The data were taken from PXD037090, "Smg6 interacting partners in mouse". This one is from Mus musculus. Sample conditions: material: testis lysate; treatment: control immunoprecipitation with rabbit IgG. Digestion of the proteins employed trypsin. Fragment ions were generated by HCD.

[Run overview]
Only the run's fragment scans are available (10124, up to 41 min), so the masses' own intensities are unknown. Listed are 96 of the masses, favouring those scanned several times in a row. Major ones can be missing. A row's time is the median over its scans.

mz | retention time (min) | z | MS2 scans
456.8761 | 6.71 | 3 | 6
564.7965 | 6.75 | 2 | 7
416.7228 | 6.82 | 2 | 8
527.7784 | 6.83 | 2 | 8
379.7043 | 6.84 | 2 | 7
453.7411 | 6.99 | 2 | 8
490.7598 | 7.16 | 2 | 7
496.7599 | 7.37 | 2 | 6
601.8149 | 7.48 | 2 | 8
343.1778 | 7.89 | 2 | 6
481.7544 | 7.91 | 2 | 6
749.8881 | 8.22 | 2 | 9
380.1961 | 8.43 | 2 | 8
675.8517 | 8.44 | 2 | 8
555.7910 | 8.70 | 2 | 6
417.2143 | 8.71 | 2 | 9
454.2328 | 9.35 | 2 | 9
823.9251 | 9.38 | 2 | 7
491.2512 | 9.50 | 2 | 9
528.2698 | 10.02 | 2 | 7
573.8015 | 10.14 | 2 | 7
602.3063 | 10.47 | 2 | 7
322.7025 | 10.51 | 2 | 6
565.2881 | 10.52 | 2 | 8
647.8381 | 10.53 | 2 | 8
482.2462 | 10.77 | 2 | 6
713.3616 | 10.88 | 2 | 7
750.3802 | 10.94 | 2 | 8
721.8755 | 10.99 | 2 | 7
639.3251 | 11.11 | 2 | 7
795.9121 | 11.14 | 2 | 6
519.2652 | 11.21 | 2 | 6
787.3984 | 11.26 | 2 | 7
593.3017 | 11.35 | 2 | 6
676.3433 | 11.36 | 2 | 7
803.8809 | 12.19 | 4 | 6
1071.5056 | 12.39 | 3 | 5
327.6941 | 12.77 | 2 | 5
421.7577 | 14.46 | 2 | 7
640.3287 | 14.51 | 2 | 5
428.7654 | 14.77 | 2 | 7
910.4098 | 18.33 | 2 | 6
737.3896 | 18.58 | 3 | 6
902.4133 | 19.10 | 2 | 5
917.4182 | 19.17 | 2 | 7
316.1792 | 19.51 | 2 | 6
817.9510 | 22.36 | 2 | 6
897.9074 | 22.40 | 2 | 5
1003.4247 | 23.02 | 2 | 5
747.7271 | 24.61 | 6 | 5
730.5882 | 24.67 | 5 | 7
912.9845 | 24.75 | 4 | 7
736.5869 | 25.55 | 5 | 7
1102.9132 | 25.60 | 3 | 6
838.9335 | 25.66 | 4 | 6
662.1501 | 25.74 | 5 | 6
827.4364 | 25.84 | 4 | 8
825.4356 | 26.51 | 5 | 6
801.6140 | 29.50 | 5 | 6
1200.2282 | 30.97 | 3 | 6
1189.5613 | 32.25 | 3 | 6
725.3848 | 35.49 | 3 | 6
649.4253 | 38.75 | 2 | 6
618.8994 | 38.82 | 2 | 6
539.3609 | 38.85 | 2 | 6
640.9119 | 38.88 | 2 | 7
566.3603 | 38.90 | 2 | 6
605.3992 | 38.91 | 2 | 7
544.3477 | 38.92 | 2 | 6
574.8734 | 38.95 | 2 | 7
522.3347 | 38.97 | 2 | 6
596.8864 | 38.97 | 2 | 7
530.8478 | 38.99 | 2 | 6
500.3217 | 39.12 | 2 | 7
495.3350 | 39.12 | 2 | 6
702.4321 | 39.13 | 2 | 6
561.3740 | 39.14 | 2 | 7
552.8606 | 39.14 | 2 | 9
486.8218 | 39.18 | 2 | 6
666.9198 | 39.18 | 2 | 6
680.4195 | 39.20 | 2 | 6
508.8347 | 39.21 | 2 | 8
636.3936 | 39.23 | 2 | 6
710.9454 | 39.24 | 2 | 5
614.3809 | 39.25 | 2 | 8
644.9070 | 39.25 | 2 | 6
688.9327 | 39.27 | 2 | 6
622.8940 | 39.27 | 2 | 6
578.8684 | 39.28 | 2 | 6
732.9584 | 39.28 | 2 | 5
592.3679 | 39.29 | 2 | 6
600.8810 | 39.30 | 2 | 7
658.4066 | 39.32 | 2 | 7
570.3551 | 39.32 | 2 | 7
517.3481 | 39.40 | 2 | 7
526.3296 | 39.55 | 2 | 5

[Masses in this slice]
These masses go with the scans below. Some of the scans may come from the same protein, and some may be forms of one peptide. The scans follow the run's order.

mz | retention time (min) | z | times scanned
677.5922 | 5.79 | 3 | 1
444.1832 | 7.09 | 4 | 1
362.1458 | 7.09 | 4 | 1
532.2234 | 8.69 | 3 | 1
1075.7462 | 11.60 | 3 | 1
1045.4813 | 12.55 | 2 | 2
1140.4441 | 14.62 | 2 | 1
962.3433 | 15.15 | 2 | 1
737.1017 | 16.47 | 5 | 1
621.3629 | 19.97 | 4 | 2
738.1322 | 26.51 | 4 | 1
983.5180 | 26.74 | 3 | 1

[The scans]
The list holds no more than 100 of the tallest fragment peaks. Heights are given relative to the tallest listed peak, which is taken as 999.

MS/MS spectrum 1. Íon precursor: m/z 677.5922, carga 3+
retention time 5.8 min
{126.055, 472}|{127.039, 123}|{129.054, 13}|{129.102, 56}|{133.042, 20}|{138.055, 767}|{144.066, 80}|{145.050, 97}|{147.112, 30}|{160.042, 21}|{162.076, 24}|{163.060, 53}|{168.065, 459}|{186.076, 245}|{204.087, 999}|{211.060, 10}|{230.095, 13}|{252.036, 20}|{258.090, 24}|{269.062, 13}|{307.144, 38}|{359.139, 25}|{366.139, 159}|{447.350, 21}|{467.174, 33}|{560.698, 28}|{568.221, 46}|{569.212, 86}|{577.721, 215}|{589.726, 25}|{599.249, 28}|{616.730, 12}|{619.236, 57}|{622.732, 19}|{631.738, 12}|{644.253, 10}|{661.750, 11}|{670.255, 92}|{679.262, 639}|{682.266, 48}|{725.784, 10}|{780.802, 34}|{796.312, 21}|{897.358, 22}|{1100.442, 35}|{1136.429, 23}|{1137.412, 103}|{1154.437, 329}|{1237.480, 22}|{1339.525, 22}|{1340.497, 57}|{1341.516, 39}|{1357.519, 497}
Rank 1: C[+57.0215]PTNNTC[+57.0215]C[+57.0215]K plus an N-glycan near 876 Da; its composition is open - 90%
Source protein: Progranulin (Grn, P28798)
Labelled peaks: 204.087 HexNAc | 138.055 HexNAc fragment | 679.262 Y1++ | 1357.519 Y1 | 168.065 HexNAc-2H2O | 1154.437 Y0 | 186.076 HexNAc-H2O | 577.721 Y0++ | 366.139 HexHexNAc | 670.255 b6-H2O | 569.212 b5-H2O | 144.066 HexNAc fragment | 129.102 y1-H2O | 682.266 y5 | 568.221 y4 | 307.144 y2 | 780.802 Y2++ | 467.174 y3 | 147.112 y1 | 359.139 b3 | 258.090 b2 | 897.358 y7 | 796.312 y6 | 133.042 a1 | 230.095 a2

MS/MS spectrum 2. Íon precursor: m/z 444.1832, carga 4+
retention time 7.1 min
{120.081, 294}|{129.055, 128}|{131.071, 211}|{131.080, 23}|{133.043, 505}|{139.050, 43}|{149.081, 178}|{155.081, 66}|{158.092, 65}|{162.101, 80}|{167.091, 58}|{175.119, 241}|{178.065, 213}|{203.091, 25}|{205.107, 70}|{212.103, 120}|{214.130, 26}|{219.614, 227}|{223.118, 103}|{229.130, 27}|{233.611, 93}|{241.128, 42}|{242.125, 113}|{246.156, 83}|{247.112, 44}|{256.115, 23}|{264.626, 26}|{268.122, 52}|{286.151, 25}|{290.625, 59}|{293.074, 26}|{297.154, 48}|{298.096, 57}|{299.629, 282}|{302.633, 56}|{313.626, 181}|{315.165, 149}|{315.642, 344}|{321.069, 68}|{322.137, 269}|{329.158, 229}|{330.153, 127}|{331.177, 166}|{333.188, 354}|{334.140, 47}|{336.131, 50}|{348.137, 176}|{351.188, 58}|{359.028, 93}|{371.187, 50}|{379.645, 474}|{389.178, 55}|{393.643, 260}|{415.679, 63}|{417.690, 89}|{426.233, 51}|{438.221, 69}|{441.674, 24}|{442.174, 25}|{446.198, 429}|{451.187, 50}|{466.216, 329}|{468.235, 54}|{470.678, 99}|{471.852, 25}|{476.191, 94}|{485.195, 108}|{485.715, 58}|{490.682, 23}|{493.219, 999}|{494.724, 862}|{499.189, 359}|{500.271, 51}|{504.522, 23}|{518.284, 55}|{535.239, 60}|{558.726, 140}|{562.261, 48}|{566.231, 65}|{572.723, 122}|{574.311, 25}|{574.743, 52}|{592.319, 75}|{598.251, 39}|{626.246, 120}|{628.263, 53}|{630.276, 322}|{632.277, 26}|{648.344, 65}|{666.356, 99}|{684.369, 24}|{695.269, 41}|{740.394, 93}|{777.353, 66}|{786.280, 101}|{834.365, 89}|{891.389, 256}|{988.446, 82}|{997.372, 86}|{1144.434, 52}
Rank 1: DGRHC[+57.0215]C[+57.0215]PGGFHC[+57.0215]SAR - 99%
Source protein: Progranulin (Grn, P28798)
Labelled peaks: 493.219 y4 | 494.724 y9++ | 133.043 Imm-C(cam) | 446.198 y8++ | 499.189 b9++ | 333.188 y3 | 315.642 y5++ | 466.216 b4 | 630.276 y5 | 120.081 Imm-F | 393.643 b6++ | 891.389 y8 | 175.119 y1 | 329.158 b3 | 313.626 b5++ | 330.153 y9+++ | 572.723 b10++ | 212.103 internal PGG | 626.246 b5 | 786.280 b6 | 470.678 b8++ | 476.191 y4-NH3 | 233.611 b4++ | 417.690 y7++ | 834.365 y7 | 997.372 b9 | 246.156 y2 | 988.446 y9 | 438.221 a4 | 321.069 internal C[+57.0215]C[+57.0215] | 155.081 internal PG | 777.353 y6 | 158.092 y1-NH3 | 566.231 y10-NH3++ | 351.188 internal GRH | 485.715 y9-H2O++ | 298.096 internal HC[+57.0215] | 389.178 y6++ | 574.743 y10++ | 1144.434 b10 | 247.112 y4++ | 598.251 a5 | 229.130 y2-NH3 | 214.130 internal GR | 293.074 internal C[+57.0215]C[+57.0215]-CO | 442.174 b7++ | 490.682 b9-NH3++

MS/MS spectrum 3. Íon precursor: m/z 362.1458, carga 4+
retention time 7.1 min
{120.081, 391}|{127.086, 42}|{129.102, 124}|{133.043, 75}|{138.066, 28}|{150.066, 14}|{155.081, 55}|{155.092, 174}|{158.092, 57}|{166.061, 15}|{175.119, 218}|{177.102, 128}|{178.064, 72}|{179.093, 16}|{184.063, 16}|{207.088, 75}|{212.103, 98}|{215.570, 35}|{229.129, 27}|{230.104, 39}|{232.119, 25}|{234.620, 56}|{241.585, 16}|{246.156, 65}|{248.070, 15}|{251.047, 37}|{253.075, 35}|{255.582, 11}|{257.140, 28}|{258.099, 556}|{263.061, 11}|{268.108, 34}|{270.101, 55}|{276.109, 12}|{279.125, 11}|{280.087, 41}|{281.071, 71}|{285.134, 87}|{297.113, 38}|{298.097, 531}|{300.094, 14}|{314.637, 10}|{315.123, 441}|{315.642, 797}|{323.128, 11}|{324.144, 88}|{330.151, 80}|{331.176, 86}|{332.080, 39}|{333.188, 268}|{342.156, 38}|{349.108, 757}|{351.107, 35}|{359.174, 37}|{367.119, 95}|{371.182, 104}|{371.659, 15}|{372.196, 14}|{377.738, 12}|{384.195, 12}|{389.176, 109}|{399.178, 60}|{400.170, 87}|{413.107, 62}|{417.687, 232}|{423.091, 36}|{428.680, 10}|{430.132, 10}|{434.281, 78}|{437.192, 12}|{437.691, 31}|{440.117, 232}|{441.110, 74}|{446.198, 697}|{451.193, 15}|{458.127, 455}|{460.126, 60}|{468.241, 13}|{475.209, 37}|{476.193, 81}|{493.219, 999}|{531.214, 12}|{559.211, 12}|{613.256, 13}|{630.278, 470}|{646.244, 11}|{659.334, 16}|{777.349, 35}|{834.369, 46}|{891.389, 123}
Compared with scan 2, the neutral mass is about 328.15 Da lighter. The peaks in common include scan 2's y5++, y6, y6++, y7, y7++, y8, y8++ and y9+++. Shifted by that mass: that scan's b5 to 298.097 (b2 here), b6 to 458.127 (b3 here).
Rank 1: HC[+57.0215]C[+57.0215]PGGFHC[+57.0215]SAR - 99%
Source protein: Progranulin (Grn, P28798)
Labelled peaks: 493.219 y4 | 315.642 y5++ | 446.198 y8++ | 298.097 b2 | 630.278 y5 | 458.127 b3 | 120.081 Imm-F | 333.188 y3 | 417.687 y7++ | 440.117 b3-H2O | 175.119 y1 | 891.389 y8 | 389.176 y6++ | 212.103 internal PGG | 285.134 internal FH | 476.193 y4-NH3 | 330.151 y9+++ | 133.043 Imm-C(cam) | 246.156 y2 | 399.178 internal GGFH | 158.092 y1-NH3 | 155.081 internal PG | 270.101 a2 | 834.369 y7 | 127.086 internal PG-CO | 280.087 b2-H2O | 342.156 internal GFH | 359.174 internal PGGF | 475.209 y4-H2O | 777.349 y6 | 257.140 internal FH-CO | 229.129 y2-NH3 | 248.070 internal C[+57.0215]S | 613.256 y5-NH3 | 437.192 y8-H2O++ | 646.244 y11-NH3++ | 430.132 a3

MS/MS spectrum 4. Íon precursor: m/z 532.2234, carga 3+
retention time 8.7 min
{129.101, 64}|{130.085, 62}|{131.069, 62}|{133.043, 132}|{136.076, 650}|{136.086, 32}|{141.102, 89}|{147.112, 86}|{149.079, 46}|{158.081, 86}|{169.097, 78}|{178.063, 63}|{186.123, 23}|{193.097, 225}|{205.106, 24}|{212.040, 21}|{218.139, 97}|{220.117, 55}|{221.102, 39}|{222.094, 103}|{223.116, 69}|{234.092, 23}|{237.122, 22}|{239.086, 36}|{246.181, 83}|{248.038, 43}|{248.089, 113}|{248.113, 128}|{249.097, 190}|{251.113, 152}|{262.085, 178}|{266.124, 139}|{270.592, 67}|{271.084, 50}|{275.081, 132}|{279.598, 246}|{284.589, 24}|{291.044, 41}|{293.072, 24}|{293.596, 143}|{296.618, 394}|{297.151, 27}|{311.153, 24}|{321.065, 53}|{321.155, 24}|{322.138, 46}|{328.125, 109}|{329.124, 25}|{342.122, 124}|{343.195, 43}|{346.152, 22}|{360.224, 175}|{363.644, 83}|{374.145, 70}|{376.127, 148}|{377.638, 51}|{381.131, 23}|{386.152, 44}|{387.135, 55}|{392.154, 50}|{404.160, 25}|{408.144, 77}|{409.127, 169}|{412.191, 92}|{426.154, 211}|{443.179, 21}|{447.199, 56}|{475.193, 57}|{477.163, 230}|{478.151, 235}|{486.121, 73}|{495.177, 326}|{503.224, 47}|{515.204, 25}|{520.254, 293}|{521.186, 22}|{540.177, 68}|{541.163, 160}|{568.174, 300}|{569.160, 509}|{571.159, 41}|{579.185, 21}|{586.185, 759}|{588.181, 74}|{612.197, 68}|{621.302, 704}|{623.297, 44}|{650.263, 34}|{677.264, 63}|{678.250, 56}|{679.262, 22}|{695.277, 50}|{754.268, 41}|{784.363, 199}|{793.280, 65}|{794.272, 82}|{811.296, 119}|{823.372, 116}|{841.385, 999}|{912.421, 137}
Rank 1: QHC[+57.0215]C[+57.0215]PAGYTC[+57.0215]NVK - 99%
Source protein: Progranulin (Grn, P28798)
Labelled peaks: 841.385 y7 | 586.185 b4 | 621.302 y5 | 136.076 Imm-Y | 569.160 b4-NH3 | 568.174 b4-H2O | 520.254 y4 | 426.154 b3 | 784.363 y6 | 249.097 b2-NH3 | 262.085 internal TC[+57.0215] | 360.224 y3 | 409.127 b3-NH3 | 376.127 internal TC[+57.0215]N | 293.596 b4++ | 266.124 b2 | 912.421 y8 | 133.043 Imm-C(cam) | 275.081 internal C[+57.0215]N | 248.113 b2-H2O | 342.122 b5++ | 811.296 b7 | 823.372 y7-H2O | 412.191 y7-H2O++ | 141.102 internal PA-CO | 147.112 y1 | 246.181 y2 | 794.272 b7-NH3 | 169.097 internal PA | 408.144 b3-H2O | 374.145 internal C[+57.0215]NV | 793.280 b7-H2O | 129.101 y1-H2O | 130.085 y1-NH3 | 475.193 internal TC[+57.0215]NV | 321.065 internal C[+57.0215]C[+57.0215] | 377.638 b6++ | 503.224 y4-NH3 | 322.138 internal GYT | 343.195 y3-NH3 | 754.268 b6 | 650.263 internal PAGYTC[+57.0215] | 329.124 internal C[+57.0215]PA | 284.589 b4-H2O++ | 311.153 y5++ | 293.072 internal C[+57.0215]C[+57.0215]-CO

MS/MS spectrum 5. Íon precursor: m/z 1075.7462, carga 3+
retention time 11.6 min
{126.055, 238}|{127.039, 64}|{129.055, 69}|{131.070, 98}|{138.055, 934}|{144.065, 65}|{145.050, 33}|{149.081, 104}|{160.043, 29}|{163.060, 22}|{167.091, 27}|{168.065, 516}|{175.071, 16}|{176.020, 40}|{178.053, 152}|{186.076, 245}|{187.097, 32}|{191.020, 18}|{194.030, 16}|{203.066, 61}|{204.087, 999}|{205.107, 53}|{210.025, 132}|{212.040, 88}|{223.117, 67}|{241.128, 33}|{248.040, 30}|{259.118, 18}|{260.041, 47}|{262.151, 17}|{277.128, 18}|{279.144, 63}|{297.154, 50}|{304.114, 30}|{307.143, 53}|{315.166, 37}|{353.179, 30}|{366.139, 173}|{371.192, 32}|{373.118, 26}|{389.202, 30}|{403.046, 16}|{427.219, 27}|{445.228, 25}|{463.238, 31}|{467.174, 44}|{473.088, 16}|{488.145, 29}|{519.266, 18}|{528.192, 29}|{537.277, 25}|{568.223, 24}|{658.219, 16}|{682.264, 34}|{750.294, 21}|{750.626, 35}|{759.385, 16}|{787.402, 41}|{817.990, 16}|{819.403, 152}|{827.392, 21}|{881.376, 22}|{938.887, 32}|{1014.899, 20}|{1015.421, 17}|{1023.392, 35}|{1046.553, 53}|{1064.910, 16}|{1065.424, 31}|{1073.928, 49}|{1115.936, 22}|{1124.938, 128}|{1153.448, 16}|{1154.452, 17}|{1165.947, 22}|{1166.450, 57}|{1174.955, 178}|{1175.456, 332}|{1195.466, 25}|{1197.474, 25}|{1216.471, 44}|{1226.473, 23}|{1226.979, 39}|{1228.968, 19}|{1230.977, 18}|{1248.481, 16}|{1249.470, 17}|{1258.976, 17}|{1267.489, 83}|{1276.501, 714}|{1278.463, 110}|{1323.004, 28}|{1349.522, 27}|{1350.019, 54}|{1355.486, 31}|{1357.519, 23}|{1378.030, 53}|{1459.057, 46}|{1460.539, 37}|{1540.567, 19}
Rank 1: SDTPC[+57.0215]DDFTRC[+57.0215]PTNNTC[+57.0215]C[+57.0215]K with an N-glycan of composition HexNAc2Hex2Fuc1 (+876.322 Da); the site is not settled - 90%
Source protein: Progranulin (Grn, P28798)
Labelled peaks: 204.087 HexNAc | 138.055 HexNAc fragment | 1276.501 Y1++ | 168.065 HexNAc-2H2O | 1175.456 Y0++ 13C | 186.076 HexNAc-H2O | 1174.955 Y0++ | 366.139 HexHexNAc | 144.065 HexNAc fragment | 203.066 b2 | 1350.019 Y1+Fuc++ 13C | 307.143 y2 | 1378.030 Y2++ | 1073.928 y17++ | 1459.057 Y3++ | 467.174 y3 | 1023.392 y16++ | 682.264 y5 | 1065.424 y17-NH3++ | 1355.486 b11 | 304.114 b3 | 488.145 internal PC[+57.0215]DD | 528.192 Hex2HexNAc | 1349.522 Y1+Fuc++ | 373.118 internal PC[+57.0215]D | 1195.466 b10 | 568.223 y4 | 1014.899 y16-NH3++ | 1154.452 y9 | 1064.910 y17-H2O++ | 658.219 b6-H2O | 175.071 a2

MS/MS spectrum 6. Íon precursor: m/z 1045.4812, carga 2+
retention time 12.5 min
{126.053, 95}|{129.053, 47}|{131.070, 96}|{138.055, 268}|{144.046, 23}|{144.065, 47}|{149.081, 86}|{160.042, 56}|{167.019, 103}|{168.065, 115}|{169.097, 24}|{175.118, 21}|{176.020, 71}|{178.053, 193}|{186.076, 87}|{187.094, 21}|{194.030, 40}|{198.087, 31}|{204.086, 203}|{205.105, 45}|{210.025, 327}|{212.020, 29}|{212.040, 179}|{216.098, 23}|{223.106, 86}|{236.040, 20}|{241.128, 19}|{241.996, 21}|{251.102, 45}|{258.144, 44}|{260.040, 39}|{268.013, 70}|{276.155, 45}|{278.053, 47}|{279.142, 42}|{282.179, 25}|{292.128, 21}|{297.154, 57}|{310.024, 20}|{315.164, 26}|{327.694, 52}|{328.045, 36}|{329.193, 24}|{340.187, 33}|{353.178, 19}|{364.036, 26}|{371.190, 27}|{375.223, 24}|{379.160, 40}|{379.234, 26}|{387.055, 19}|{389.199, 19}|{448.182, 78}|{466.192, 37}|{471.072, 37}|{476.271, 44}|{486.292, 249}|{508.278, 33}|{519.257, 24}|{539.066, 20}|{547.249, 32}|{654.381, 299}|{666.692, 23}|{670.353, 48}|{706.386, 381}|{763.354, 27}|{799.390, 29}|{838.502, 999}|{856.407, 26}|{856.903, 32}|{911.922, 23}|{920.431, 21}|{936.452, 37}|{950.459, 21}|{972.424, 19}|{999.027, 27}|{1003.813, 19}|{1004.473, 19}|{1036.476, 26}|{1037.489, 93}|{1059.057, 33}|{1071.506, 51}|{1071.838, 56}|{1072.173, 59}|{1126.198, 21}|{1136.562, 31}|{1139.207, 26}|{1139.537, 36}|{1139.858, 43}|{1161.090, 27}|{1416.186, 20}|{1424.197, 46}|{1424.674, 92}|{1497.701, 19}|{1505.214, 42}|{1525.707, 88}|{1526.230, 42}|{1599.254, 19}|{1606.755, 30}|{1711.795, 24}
Rank 1: SYQSVTC[+57.0215]QVTHEGHTVEK - 99%
Labelled peaks: 1037.489 y9 | 1424.674 y12 | 1525.707 y13 | 223.106 a2 | 448.182 b4-H2O | 670.353 y6 | 251.102 b2 | 276.155 y2 | 258.144 y2-H2O | 476.271 y4 | 379.160 b3 | 936.452 y8 | 466.192 b4 | 856.903 y15++ 13C | 547.249 b5-H2O | 1136.562 y10 | 1606.755 y14-H2O | 799.390 y7 | 763.354 y13++ | 856.407 y15++ | 1036.476 p-H2O++ | 375.223 y3 | 1711.795 y15 | 519.257 y9++ | 911.922 y16-NH3++ | 920.431 y16++ | 972.424 b17++

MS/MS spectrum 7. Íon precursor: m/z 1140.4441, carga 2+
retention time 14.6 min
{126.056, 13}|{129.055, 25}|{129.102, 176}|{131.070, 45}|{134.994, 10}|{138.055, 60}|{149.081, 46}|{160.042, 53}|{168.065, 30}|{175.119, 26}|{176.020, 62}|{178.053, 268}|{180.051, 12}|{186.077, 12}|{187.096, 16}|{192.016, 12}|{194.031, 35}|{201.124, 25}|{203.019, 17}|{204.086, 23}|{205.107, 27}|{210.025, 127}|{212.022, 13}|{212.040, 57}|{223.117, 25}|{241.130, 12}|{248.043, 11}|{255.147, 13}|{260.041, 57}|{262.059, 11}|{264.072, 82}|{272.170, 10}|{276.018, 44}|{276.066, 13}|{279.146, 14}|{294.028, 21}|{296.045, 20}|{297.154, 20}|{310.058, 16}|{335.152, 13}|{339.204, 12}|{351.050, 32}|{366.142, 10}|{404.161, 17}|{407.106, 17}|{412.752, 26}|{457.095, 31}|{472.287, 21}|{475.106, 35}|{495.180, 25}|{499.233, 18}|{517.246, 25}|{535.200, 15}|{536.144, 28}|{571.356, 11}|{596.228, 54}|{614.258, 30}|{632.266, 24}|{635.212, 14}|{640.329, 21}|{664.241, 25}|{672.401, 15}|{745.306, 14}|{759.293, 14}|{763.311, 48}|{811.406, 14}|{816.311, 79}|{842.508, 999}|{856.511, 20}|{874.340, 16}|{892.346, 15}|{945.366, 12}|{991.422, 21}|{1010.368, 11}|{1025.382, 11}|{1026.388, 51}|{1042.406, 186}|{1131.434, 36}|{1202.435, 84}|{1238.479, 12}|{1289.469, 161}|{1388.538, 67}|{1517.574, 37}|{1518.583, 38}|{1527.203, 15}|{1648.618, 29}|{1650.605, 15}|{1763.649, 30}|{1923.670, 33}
Rank 1: EVKC[+57.0215]DMEVSC[+57.0215]PEGYTC[+57.0215]C[+57.0215]R - 99%
Source protein: Progranulin (Grn, P28798)
Labelled peaks: 1042.406 y8 | 1289.469 y10 | 1202.435 y9 | 816.311 y6 | 1388.538 y11 | 596.228 y4 | 1026.388 y16++ | 763.311 b6 | 1518.583 y12 13C | 1517.574 y12 | 1131.434 p-H2O++ | 1923.670 y15 | 1763.649 y14 | 614.258 b5-H2O | 1648.618 y13 | 536.144 internal C[+57.0215]DME | 175.119 y1 | 201.124 a2 | 517.246 b4 | 495.180 y3 | 632.266 b5 | 991.422 b8 | 499.233 b4-H2O | 407.106 internal C[+57.0215]DM | 404.161 internal KC[+57.0215]D | 874.340 b7-H2O | 892.346 b7 | 535.200 internal KC[+57.0215]DM | 745.306 b6-H2O | 759.293 y5 | 335.152 y2 | 339.204 b3-H2O | 1238.479 b10 | 1025.382 y8-NH3

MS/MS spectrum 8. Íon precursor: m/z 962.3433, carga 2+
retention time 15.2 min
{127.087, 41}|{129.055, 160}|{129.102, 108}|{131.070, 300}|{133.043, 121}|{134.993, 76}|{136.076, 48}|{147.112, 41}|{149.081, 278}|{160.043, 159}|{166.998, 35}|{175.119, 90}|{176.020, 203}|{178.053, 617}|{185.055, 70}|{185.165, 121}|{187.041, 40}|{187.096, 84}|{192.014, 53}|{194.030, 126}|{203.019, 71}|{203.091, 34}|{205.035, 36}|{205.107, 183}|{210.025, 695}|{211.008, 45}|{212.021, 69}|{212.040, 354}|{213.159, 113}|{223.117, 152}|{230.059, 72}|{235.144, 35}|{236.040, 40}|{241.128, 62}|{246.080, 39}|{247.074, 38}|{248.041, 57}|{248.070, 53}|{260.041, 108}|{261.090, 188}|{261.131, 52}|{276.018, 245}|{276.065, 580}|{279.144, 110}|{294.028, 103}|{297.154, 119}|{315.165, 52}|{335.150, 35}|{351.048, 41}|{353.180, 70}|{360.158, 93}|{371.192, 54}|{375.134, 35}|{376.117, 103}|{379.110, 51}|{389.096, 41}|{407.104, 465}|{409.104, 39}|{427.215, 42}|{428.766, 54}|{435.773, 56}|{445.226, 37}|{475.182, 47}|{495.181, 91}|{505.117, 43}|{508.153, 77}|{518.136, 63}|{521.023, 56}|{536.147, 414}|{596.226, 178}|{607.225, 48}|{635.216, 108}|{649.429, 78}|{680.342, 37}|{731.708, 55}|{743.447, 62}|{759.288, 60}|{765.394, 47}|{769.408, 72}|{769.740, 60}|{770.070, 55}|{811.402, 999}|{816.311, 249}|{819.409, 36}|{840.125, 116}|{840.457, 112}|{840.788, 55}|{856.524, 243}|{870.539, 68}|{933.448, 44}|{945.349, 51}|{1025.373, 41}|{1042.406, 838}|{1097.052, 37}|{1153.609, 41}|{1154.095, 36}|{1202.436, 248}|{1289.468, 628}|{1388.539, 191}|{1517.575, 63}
Relative to scan 7, the neutral mass is about 356.20 Da lighter. Recurring here: scan 7's y4, y5, y6, y8, y9, y10, y11 and y12. Shifted by that mass: scan 7's b5 to 276.065 (b2 here), b6 to 407.104 (b3 here), b7 to 536.147 (b4 here), b8 to 635.216 (b5 here).
Rank 1: C[+57.0215]DMEVSC[+57.0215]PEGYTC[+57.0215]C[+57.0215]R - 99%
Source protein: Progranulin (Grn, P28798)
Labelled peaks: 1042.406 y8 | 1289.468 y10 | 276.065 b2 | 407.104 b3 | 536.147 b4 | 816.311 y6 | 1202.436 y9 | 1388.539 y11 | 596.226 y4 | 133.043 a1 | 635.216 b5 | 376.117 internal DME | 360.158 internal MEV | 495.181 y3 | 175.119 y1 | 508.153 a4 | 1517.575 y12 | 518.136 b4-H2O | 759.288 y5 | 248.070 a2 | 945.349 y7 | 379.110 a3 | 136.076 Imm-Y | 475.182 internal DMEV | 1025.373 y8-NH3 | 389.096 b3-H2O | 335.150 y2

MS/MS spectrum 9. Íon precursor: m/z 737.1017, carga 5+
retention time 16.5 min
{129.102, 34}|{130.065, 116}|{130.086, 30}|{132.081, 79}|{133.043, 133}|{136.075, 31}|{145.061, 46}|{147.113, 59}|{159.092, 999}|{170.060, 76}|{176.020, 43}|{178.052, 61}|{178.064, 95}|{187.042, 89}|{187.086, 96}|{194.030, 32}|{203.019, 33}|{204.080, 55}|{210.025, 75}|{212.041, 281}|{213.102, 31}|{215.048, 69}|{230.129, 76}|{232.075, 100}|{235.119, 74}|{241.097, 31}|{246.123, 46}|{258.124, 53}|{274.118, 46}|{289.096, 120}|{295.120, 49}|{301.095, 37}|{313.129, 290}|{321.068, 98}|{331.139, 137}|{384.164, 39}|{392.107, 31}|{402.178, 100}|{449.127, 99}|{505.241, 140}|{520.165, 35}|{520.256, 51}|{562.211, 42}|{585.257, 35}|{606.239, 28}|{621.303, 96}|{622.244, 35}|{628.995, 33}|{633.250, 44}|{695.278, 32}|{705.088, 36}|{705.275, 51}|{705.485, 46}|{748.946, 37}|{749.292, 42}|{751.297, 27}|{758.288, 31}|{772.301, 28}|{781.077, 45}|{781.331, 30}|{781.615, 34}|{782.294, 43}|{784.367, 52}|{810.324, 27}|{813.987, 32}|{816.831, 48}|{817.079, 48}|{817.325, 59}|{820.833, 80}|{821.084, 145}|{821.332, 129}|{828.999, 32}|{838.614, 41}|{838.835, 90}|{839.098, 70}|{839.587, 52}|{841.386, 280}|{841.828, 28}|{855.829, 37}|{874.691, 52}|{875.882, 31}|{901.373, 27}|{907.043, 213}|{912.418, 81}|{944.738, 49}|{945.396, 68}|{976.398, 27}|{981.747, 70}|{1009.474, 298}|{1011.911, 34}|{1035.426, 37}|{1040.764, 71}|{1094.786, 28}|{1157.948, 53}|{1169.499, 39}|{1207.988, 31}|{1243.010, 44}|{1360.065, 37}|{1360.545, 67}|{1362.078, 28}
Relative to scan 4, this peptide measures about 2086.82 Da heavier. Shared peaks include scan 4's y1, y4, y5, y6, y7 and y8.
Rank 1: GSWAC[+57.0215]C[+57.0215]QLPHAVC[+57.0215]C[+57.0215]EDRQHC[+57.0215]C[+57.0215]PAGYTC[+57.0215]NVK - 99%
Source protein: Progranulin (Grn, P28798)
Labelled peaks: 159.092 Imm-W | 1009.474 y9 | 313.129 b3-H2O | 841.386 y7 | 907.043 y22+++ | 505.241 y9++ | 331.139 b3 | 133.043 Imm-C(cam) | 289.096 internal C[+57.0215]Q | 232.075 internal AC[+57.0215] | 402.178 b4 | 449.127 internal C[+57.0215]C[+57.0215]Q | 321.068 internal C[+57.0215]C[+57.0215] | 621.303 y5 | 912.418 y8 | 230.129 internal WA-CO | 235.119 internal PH | 1040.764 y25+++ | 147.113 y1 | 204.080 internal AC[+57.0215]-CO | 1157.948 y18++ | 258.124 internal WA | 874.691 y21+++ | 784.367 y6 | 520.256 y4 | 944.738 y23+++ | 145.061 b2 | 274.118 internal SW | 246.123 internal SW-CO | 1243.010 y20++ | 562.211 b5 | 384.164 b4-H2O | 1169.499 y10 | 1360.065 y22++ | 1035.426 b17-H2O++ | 585.257 y10++ | 520.165 internal AC[+57.0215]C[+57.0215]Q | 129.102 y1-H2O | 828.999 y20+++ | 392.107 internal AC[+57.0215]C[+57.0215] | 136.075 Imm-Y | 875.882 y14++ | 130.086 y1-NH3 | 772.301 y18+++

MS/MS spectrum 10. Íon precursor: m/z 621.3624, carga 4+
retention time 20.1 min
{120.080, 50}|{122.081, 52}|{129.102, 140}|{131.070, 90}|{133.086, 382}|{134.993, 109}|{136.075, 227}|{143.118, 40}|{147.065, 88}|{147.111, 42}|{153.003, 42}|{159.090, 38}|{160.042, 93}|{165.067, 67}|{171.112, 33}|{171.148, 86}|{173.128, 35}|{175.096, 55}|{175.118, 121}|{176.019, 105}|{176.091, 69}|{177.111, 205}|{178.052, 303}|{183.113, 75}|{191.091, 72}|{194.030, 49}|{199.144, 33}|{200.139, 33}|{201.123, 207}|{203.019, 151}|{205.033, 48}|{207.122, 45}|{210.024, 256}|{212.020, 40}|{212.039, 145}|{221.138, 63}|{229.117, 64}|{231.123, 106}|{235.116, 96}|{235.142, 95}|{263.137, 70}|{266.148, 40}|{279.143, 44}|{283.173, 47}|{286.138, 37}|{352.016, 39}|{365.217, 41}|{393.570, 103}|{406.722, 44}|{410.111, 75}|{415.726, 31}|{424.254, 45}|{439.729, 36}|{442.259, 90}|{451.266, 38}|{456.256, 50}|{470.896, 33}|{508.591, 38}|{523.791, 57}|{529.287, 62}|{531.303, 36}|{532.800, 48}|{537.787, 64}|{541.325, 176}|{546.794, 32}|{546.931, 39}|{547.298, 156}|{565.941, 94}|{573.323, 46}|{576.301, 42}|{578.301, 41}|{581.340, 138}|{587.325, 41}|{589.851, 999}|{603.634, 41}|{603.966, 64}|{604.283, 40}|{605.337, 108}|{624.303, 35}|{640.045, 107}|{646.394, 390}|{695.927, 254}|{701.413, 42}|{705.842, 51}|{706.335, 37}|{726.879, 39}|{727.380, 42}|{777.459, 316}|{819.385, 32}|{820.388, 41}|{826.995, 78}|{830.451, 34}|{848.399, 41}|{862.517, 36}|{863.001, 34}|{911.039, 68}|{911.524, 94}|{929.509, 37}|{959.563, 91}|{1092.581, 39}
Rank 1: EVAKHPPAVYVLPPAREQLVLR - 99%
Labelled peaks: 589.851 y10++ | 646.394 y11++ | 777.459 y13++ | 695.927 y12++ | 136.075 Imm-Y | 201.123 a2 | 541.325 y9++ | 547.298 b5-H2O | 581.340 y10-NH3++ | 175.118 y1 | 640.045 y17+++ | 393.570 y10+++ | 235.116 internal HP | 235.142 internal VY-CO | 959.563 y17++ | 826.995 y14++ | 263.137 internal VY | 911.039 y16++ | 229.117 b2 | 537.787 b10-H2O++ | 456.256 b9-H2O++ | 207.122 internal HP-CO | 406.722 b8-H2O++ | 365.217 internal PPAV | 587.325 b11-H2O++ | 266.148 internal PPA | 143.118 internal VA-CO | 1092.581 b10 | 929.509 b9 | 862.517 y15++ | 830.451 b8 | 171.112 internal VA | 200.139 internal AK | 546.794 b10++ | 415.726 b8++

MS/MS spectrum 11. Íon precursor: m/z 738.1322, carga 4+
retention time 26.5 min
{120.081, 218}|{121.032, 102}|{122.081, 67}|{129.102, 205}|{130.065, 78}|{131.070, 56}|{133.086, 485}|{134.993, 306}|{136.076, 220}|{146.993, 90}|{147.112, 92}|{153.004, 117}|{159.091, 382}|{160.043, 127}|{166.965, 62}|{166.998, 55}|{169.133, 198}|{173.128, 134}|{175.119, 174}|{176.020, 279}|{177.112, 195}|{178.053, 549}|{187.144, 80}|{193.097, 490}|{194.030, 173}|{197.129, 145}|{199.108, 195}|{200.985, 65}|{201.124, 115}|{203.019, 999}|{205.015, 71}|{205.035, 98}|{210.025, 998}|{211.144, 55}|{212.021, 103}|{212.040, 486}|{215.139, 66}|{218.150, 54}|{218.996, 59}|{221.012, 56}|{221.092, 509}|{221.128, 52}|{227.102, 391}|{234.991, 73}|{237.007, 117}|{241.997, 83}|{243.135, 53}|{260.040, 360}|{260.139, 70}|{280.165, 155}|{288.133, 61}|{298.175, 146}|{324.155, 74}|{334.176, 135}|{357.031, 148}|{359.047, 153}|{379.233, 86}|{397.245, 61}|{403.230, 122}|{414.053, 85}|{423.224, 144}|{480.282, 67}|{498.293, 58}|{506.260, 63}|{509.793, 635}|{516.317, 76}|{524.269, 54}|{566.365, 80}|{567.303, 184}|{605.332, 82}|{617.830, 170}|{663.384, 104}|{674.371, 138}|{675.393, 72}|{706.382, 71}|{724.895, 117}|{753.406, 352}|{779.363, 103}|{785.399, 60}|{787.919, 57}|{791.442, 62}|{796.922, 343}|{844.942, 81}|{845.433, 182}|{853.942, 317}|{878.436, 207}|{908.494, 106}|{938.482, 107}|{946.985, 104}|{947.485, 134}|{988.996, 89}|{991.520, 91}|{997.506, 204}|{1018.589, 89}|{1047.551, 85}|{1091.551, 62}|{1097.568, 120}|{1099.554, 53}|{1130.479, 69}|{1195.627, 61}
Rank 1: GYLPEPVTVTWNSGTLTN[+0.9840]GVRTFPSVR - 99%
Labelled peaks: 509.793 y9++ | 221.092 b2 | 193.097 a2 | 159.091 Imm-W | 753.406 y14++ | 796.922 y15++ | 853.942 y16++ | 136.076 Imm-Y | 120.081 Imm-F | 997.506 y18++ | 567.303 y10++ | 845.433 y16-NH3++ | 175.119 y1 | 617.830 y11++ | 280.165 internal PVT-H2O | 298.175 internal PVT | 423.224 internal PEPV | 674.371 y12++ | 334.176 b3 | 947.485 y17++ 13C | 1097.568 y20++ | 724.895 y13++ | 946.985 y17++ | 988.996 y18-NH3++ | 844.942 y16-H2O++ | 324.155 internal PEP | 706.382 y6 | 1195.627 y22++ | 397.245 internal PVTV | 498.293 internal PVTVT | 787.919 y15-H2O++ | 524.269 internal PEPVT | 221.128 y4-NH3++

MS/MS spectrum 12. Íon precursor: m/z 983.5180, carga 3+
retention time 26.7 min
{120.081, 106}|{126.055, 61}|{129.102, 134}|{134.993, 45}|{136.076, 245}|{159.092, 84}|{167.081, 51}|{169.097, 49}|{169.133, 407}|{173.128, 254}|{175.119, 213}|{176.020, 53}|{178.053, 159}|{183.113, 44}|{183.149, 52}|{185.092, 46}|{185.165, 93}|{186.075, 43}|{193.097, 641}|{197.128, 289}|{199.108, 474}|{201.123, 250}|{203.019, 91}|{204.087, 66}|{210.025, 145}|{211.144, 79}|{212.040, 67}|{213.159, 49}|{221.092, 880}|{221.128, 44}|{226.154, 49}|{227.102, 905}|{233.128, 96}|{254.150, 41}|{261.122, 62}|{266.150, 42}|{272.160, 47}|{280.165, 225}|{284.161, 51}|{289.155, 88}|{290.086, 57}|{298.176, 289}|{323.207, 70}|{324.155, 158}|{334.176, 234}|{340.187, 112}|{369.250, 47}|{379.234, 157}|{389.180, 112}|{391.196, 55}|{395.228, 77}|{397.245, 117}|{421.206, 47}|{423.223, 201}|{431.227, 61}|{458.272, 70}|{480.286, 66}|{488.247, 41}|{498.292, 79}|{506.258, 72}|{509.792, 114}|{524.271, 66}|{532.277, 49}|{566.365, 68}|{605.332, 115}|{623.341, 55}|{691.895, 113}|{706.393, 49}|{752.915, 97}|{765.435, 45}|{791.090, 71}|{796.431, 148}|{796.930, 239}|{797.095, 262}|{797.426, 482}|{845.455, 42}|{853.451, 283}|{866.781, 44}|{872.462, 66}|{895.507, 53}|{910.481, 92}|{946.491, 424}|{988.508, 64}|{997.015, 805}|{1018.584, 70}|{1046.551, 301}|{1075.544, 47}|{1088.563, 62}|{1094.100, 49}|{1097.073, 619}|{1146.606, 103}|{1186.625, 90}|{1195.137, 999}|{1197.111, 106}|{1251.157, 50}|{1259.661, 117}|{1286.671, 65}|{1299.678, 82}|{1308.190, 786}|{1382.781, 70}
Relative to scan 11, this peptide measures about 0.97 Da lighter. Shared peaks include that scan's b2, b3, y1, y6 and y9++. Moved by the same mass, divided by the ion's charge: scan 11's y14++ to 752.915, y15++ to 796.431, y16++ to 853.451, y17++ to 946.491, y18++ to 997.015.
Rank 1: GYLPEPVTVTWNSGTLTNGVRTFPSVR - 99%
Labelled peaks: 1195.137 y22++ | 227.102 internal PE | 221.092 b2 | 997.015 y18++ | 1308.190 y24++ | 193.097 a2 | 1097.073 y20++ | 199.108 internal PE-CO | 946.491 y17++ | 169.133 internal PV-CO | 1046.551 y19++ | 197.128 internal PV | 298.176 internal PVT | 853.451 y16++ | 173.128 internal VT-CO | 201.123 internal VT | 136.076 Imm-Y | 796.930 y15++ 13C | 334.176 b3 | 280.165 internal PVT-H2O | 175.119 y1 | 423.223 internal PEPV | 324.155 internal PEP | 796.431 y15++ | 397.245 internal PVTV | 1259.661 y23++ | 509.792 y9++ | 340.187 internal LPE | 120.081 Imm-F | 1146.606 y21++ | 752.915 y14++ | 1186.625 y22-NH3++ | 159.092 Imm-W | 1299.678 y24-NH3++ | 211.144 internal LP | 498.292 internal PVTVT | 458.272 y4 | 1018.584 y9 | 872.462 y24+++ | 524.271 internal PEPVT | 988.508 y18-NH3++ | 1088.563 y20-NH3++ | 431.227 b4 | 623.341 internal PEPVTV | 183.149 internal LP-CO | 284.161 internal PSV | 167.081 internal PS-H2O | 706.393 y6 | 272.160 internal GTL | 185.092 internal PS | 221.128 y4-NH3++ | 183.113 internal VT-H2O | 266.150 internal PSV-H2O | 845.455 y7-NH3 | 254.150 internal GTL-H2O | 488.247 internal TVTW

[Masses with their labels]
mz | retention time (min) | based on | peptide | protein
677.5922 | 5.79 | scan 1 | C[+57.0215]PTNNTC[+57.0215]C[+57.0215]K, glycosylated (about 876 Da of glycan, composition uncertain) | Grn
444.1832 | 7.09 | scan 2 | DGRHC[+57.0215]C[+57.0215]PGGFHC[+57.0215]SAR | Grn
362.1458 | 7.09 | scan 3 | HC[+57.0215]C[+57.0215]PGGFHC[+57.0215]SAR | Grn
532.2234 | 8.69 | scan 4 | QHC[+57.0215]C[+57.0215]PAGYTC[+57.0215]NVK | Grn
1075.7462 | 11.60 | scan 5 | SDTPC[+57.0215]DDFTRC[+57.0215]PTNNTC[+57.0215]C[+57.0215]K with an N-glycan of composition HexNAc2Hex2Fuc1 (+876.322 Da); the site is not settled | Grn
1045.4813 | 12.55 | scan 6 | SYQSVTC[+57.0215]QVTHEGHTVEK | -
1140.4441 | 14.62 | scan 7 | EVKC[+57.0215]DMEVSC[+57.0215]PEGYTC[+57.0215]C[+57.0215]R | Grn
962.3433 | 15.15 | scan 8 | C[+57.0215]DMEVSC[+57.0215]PEGYTC[+57.0215]C[+57.0215]R | Grn
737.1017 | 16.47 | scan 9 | GSWAC[+57.0215]C[+57.0215]QLPHAVC[+57.0215]C[+57.0215]EDRQHC[+57.0215]C[+57.0215]PAGYTC[+57.0215]NVK | Grn
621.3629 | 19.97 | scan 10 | EVAKHPPAVYVLPPAREQLVLR | -
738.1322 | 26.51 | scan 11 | GYLPEPVTVTWNSGTLTN[+0.9840]GVRTFPSVR | -
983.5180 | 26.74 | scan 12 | GYLPEPVTVTWNSGTLTNGVRTFPSVR | -

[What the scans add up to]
- Scans 1, 2, 3, 4, 5, 7, 8 and 9: 8 peptides of Progranulin (Grn, P28798). These scans cover residues 279-296, 360-378, 460-489 and 550-564 of its 589 residues.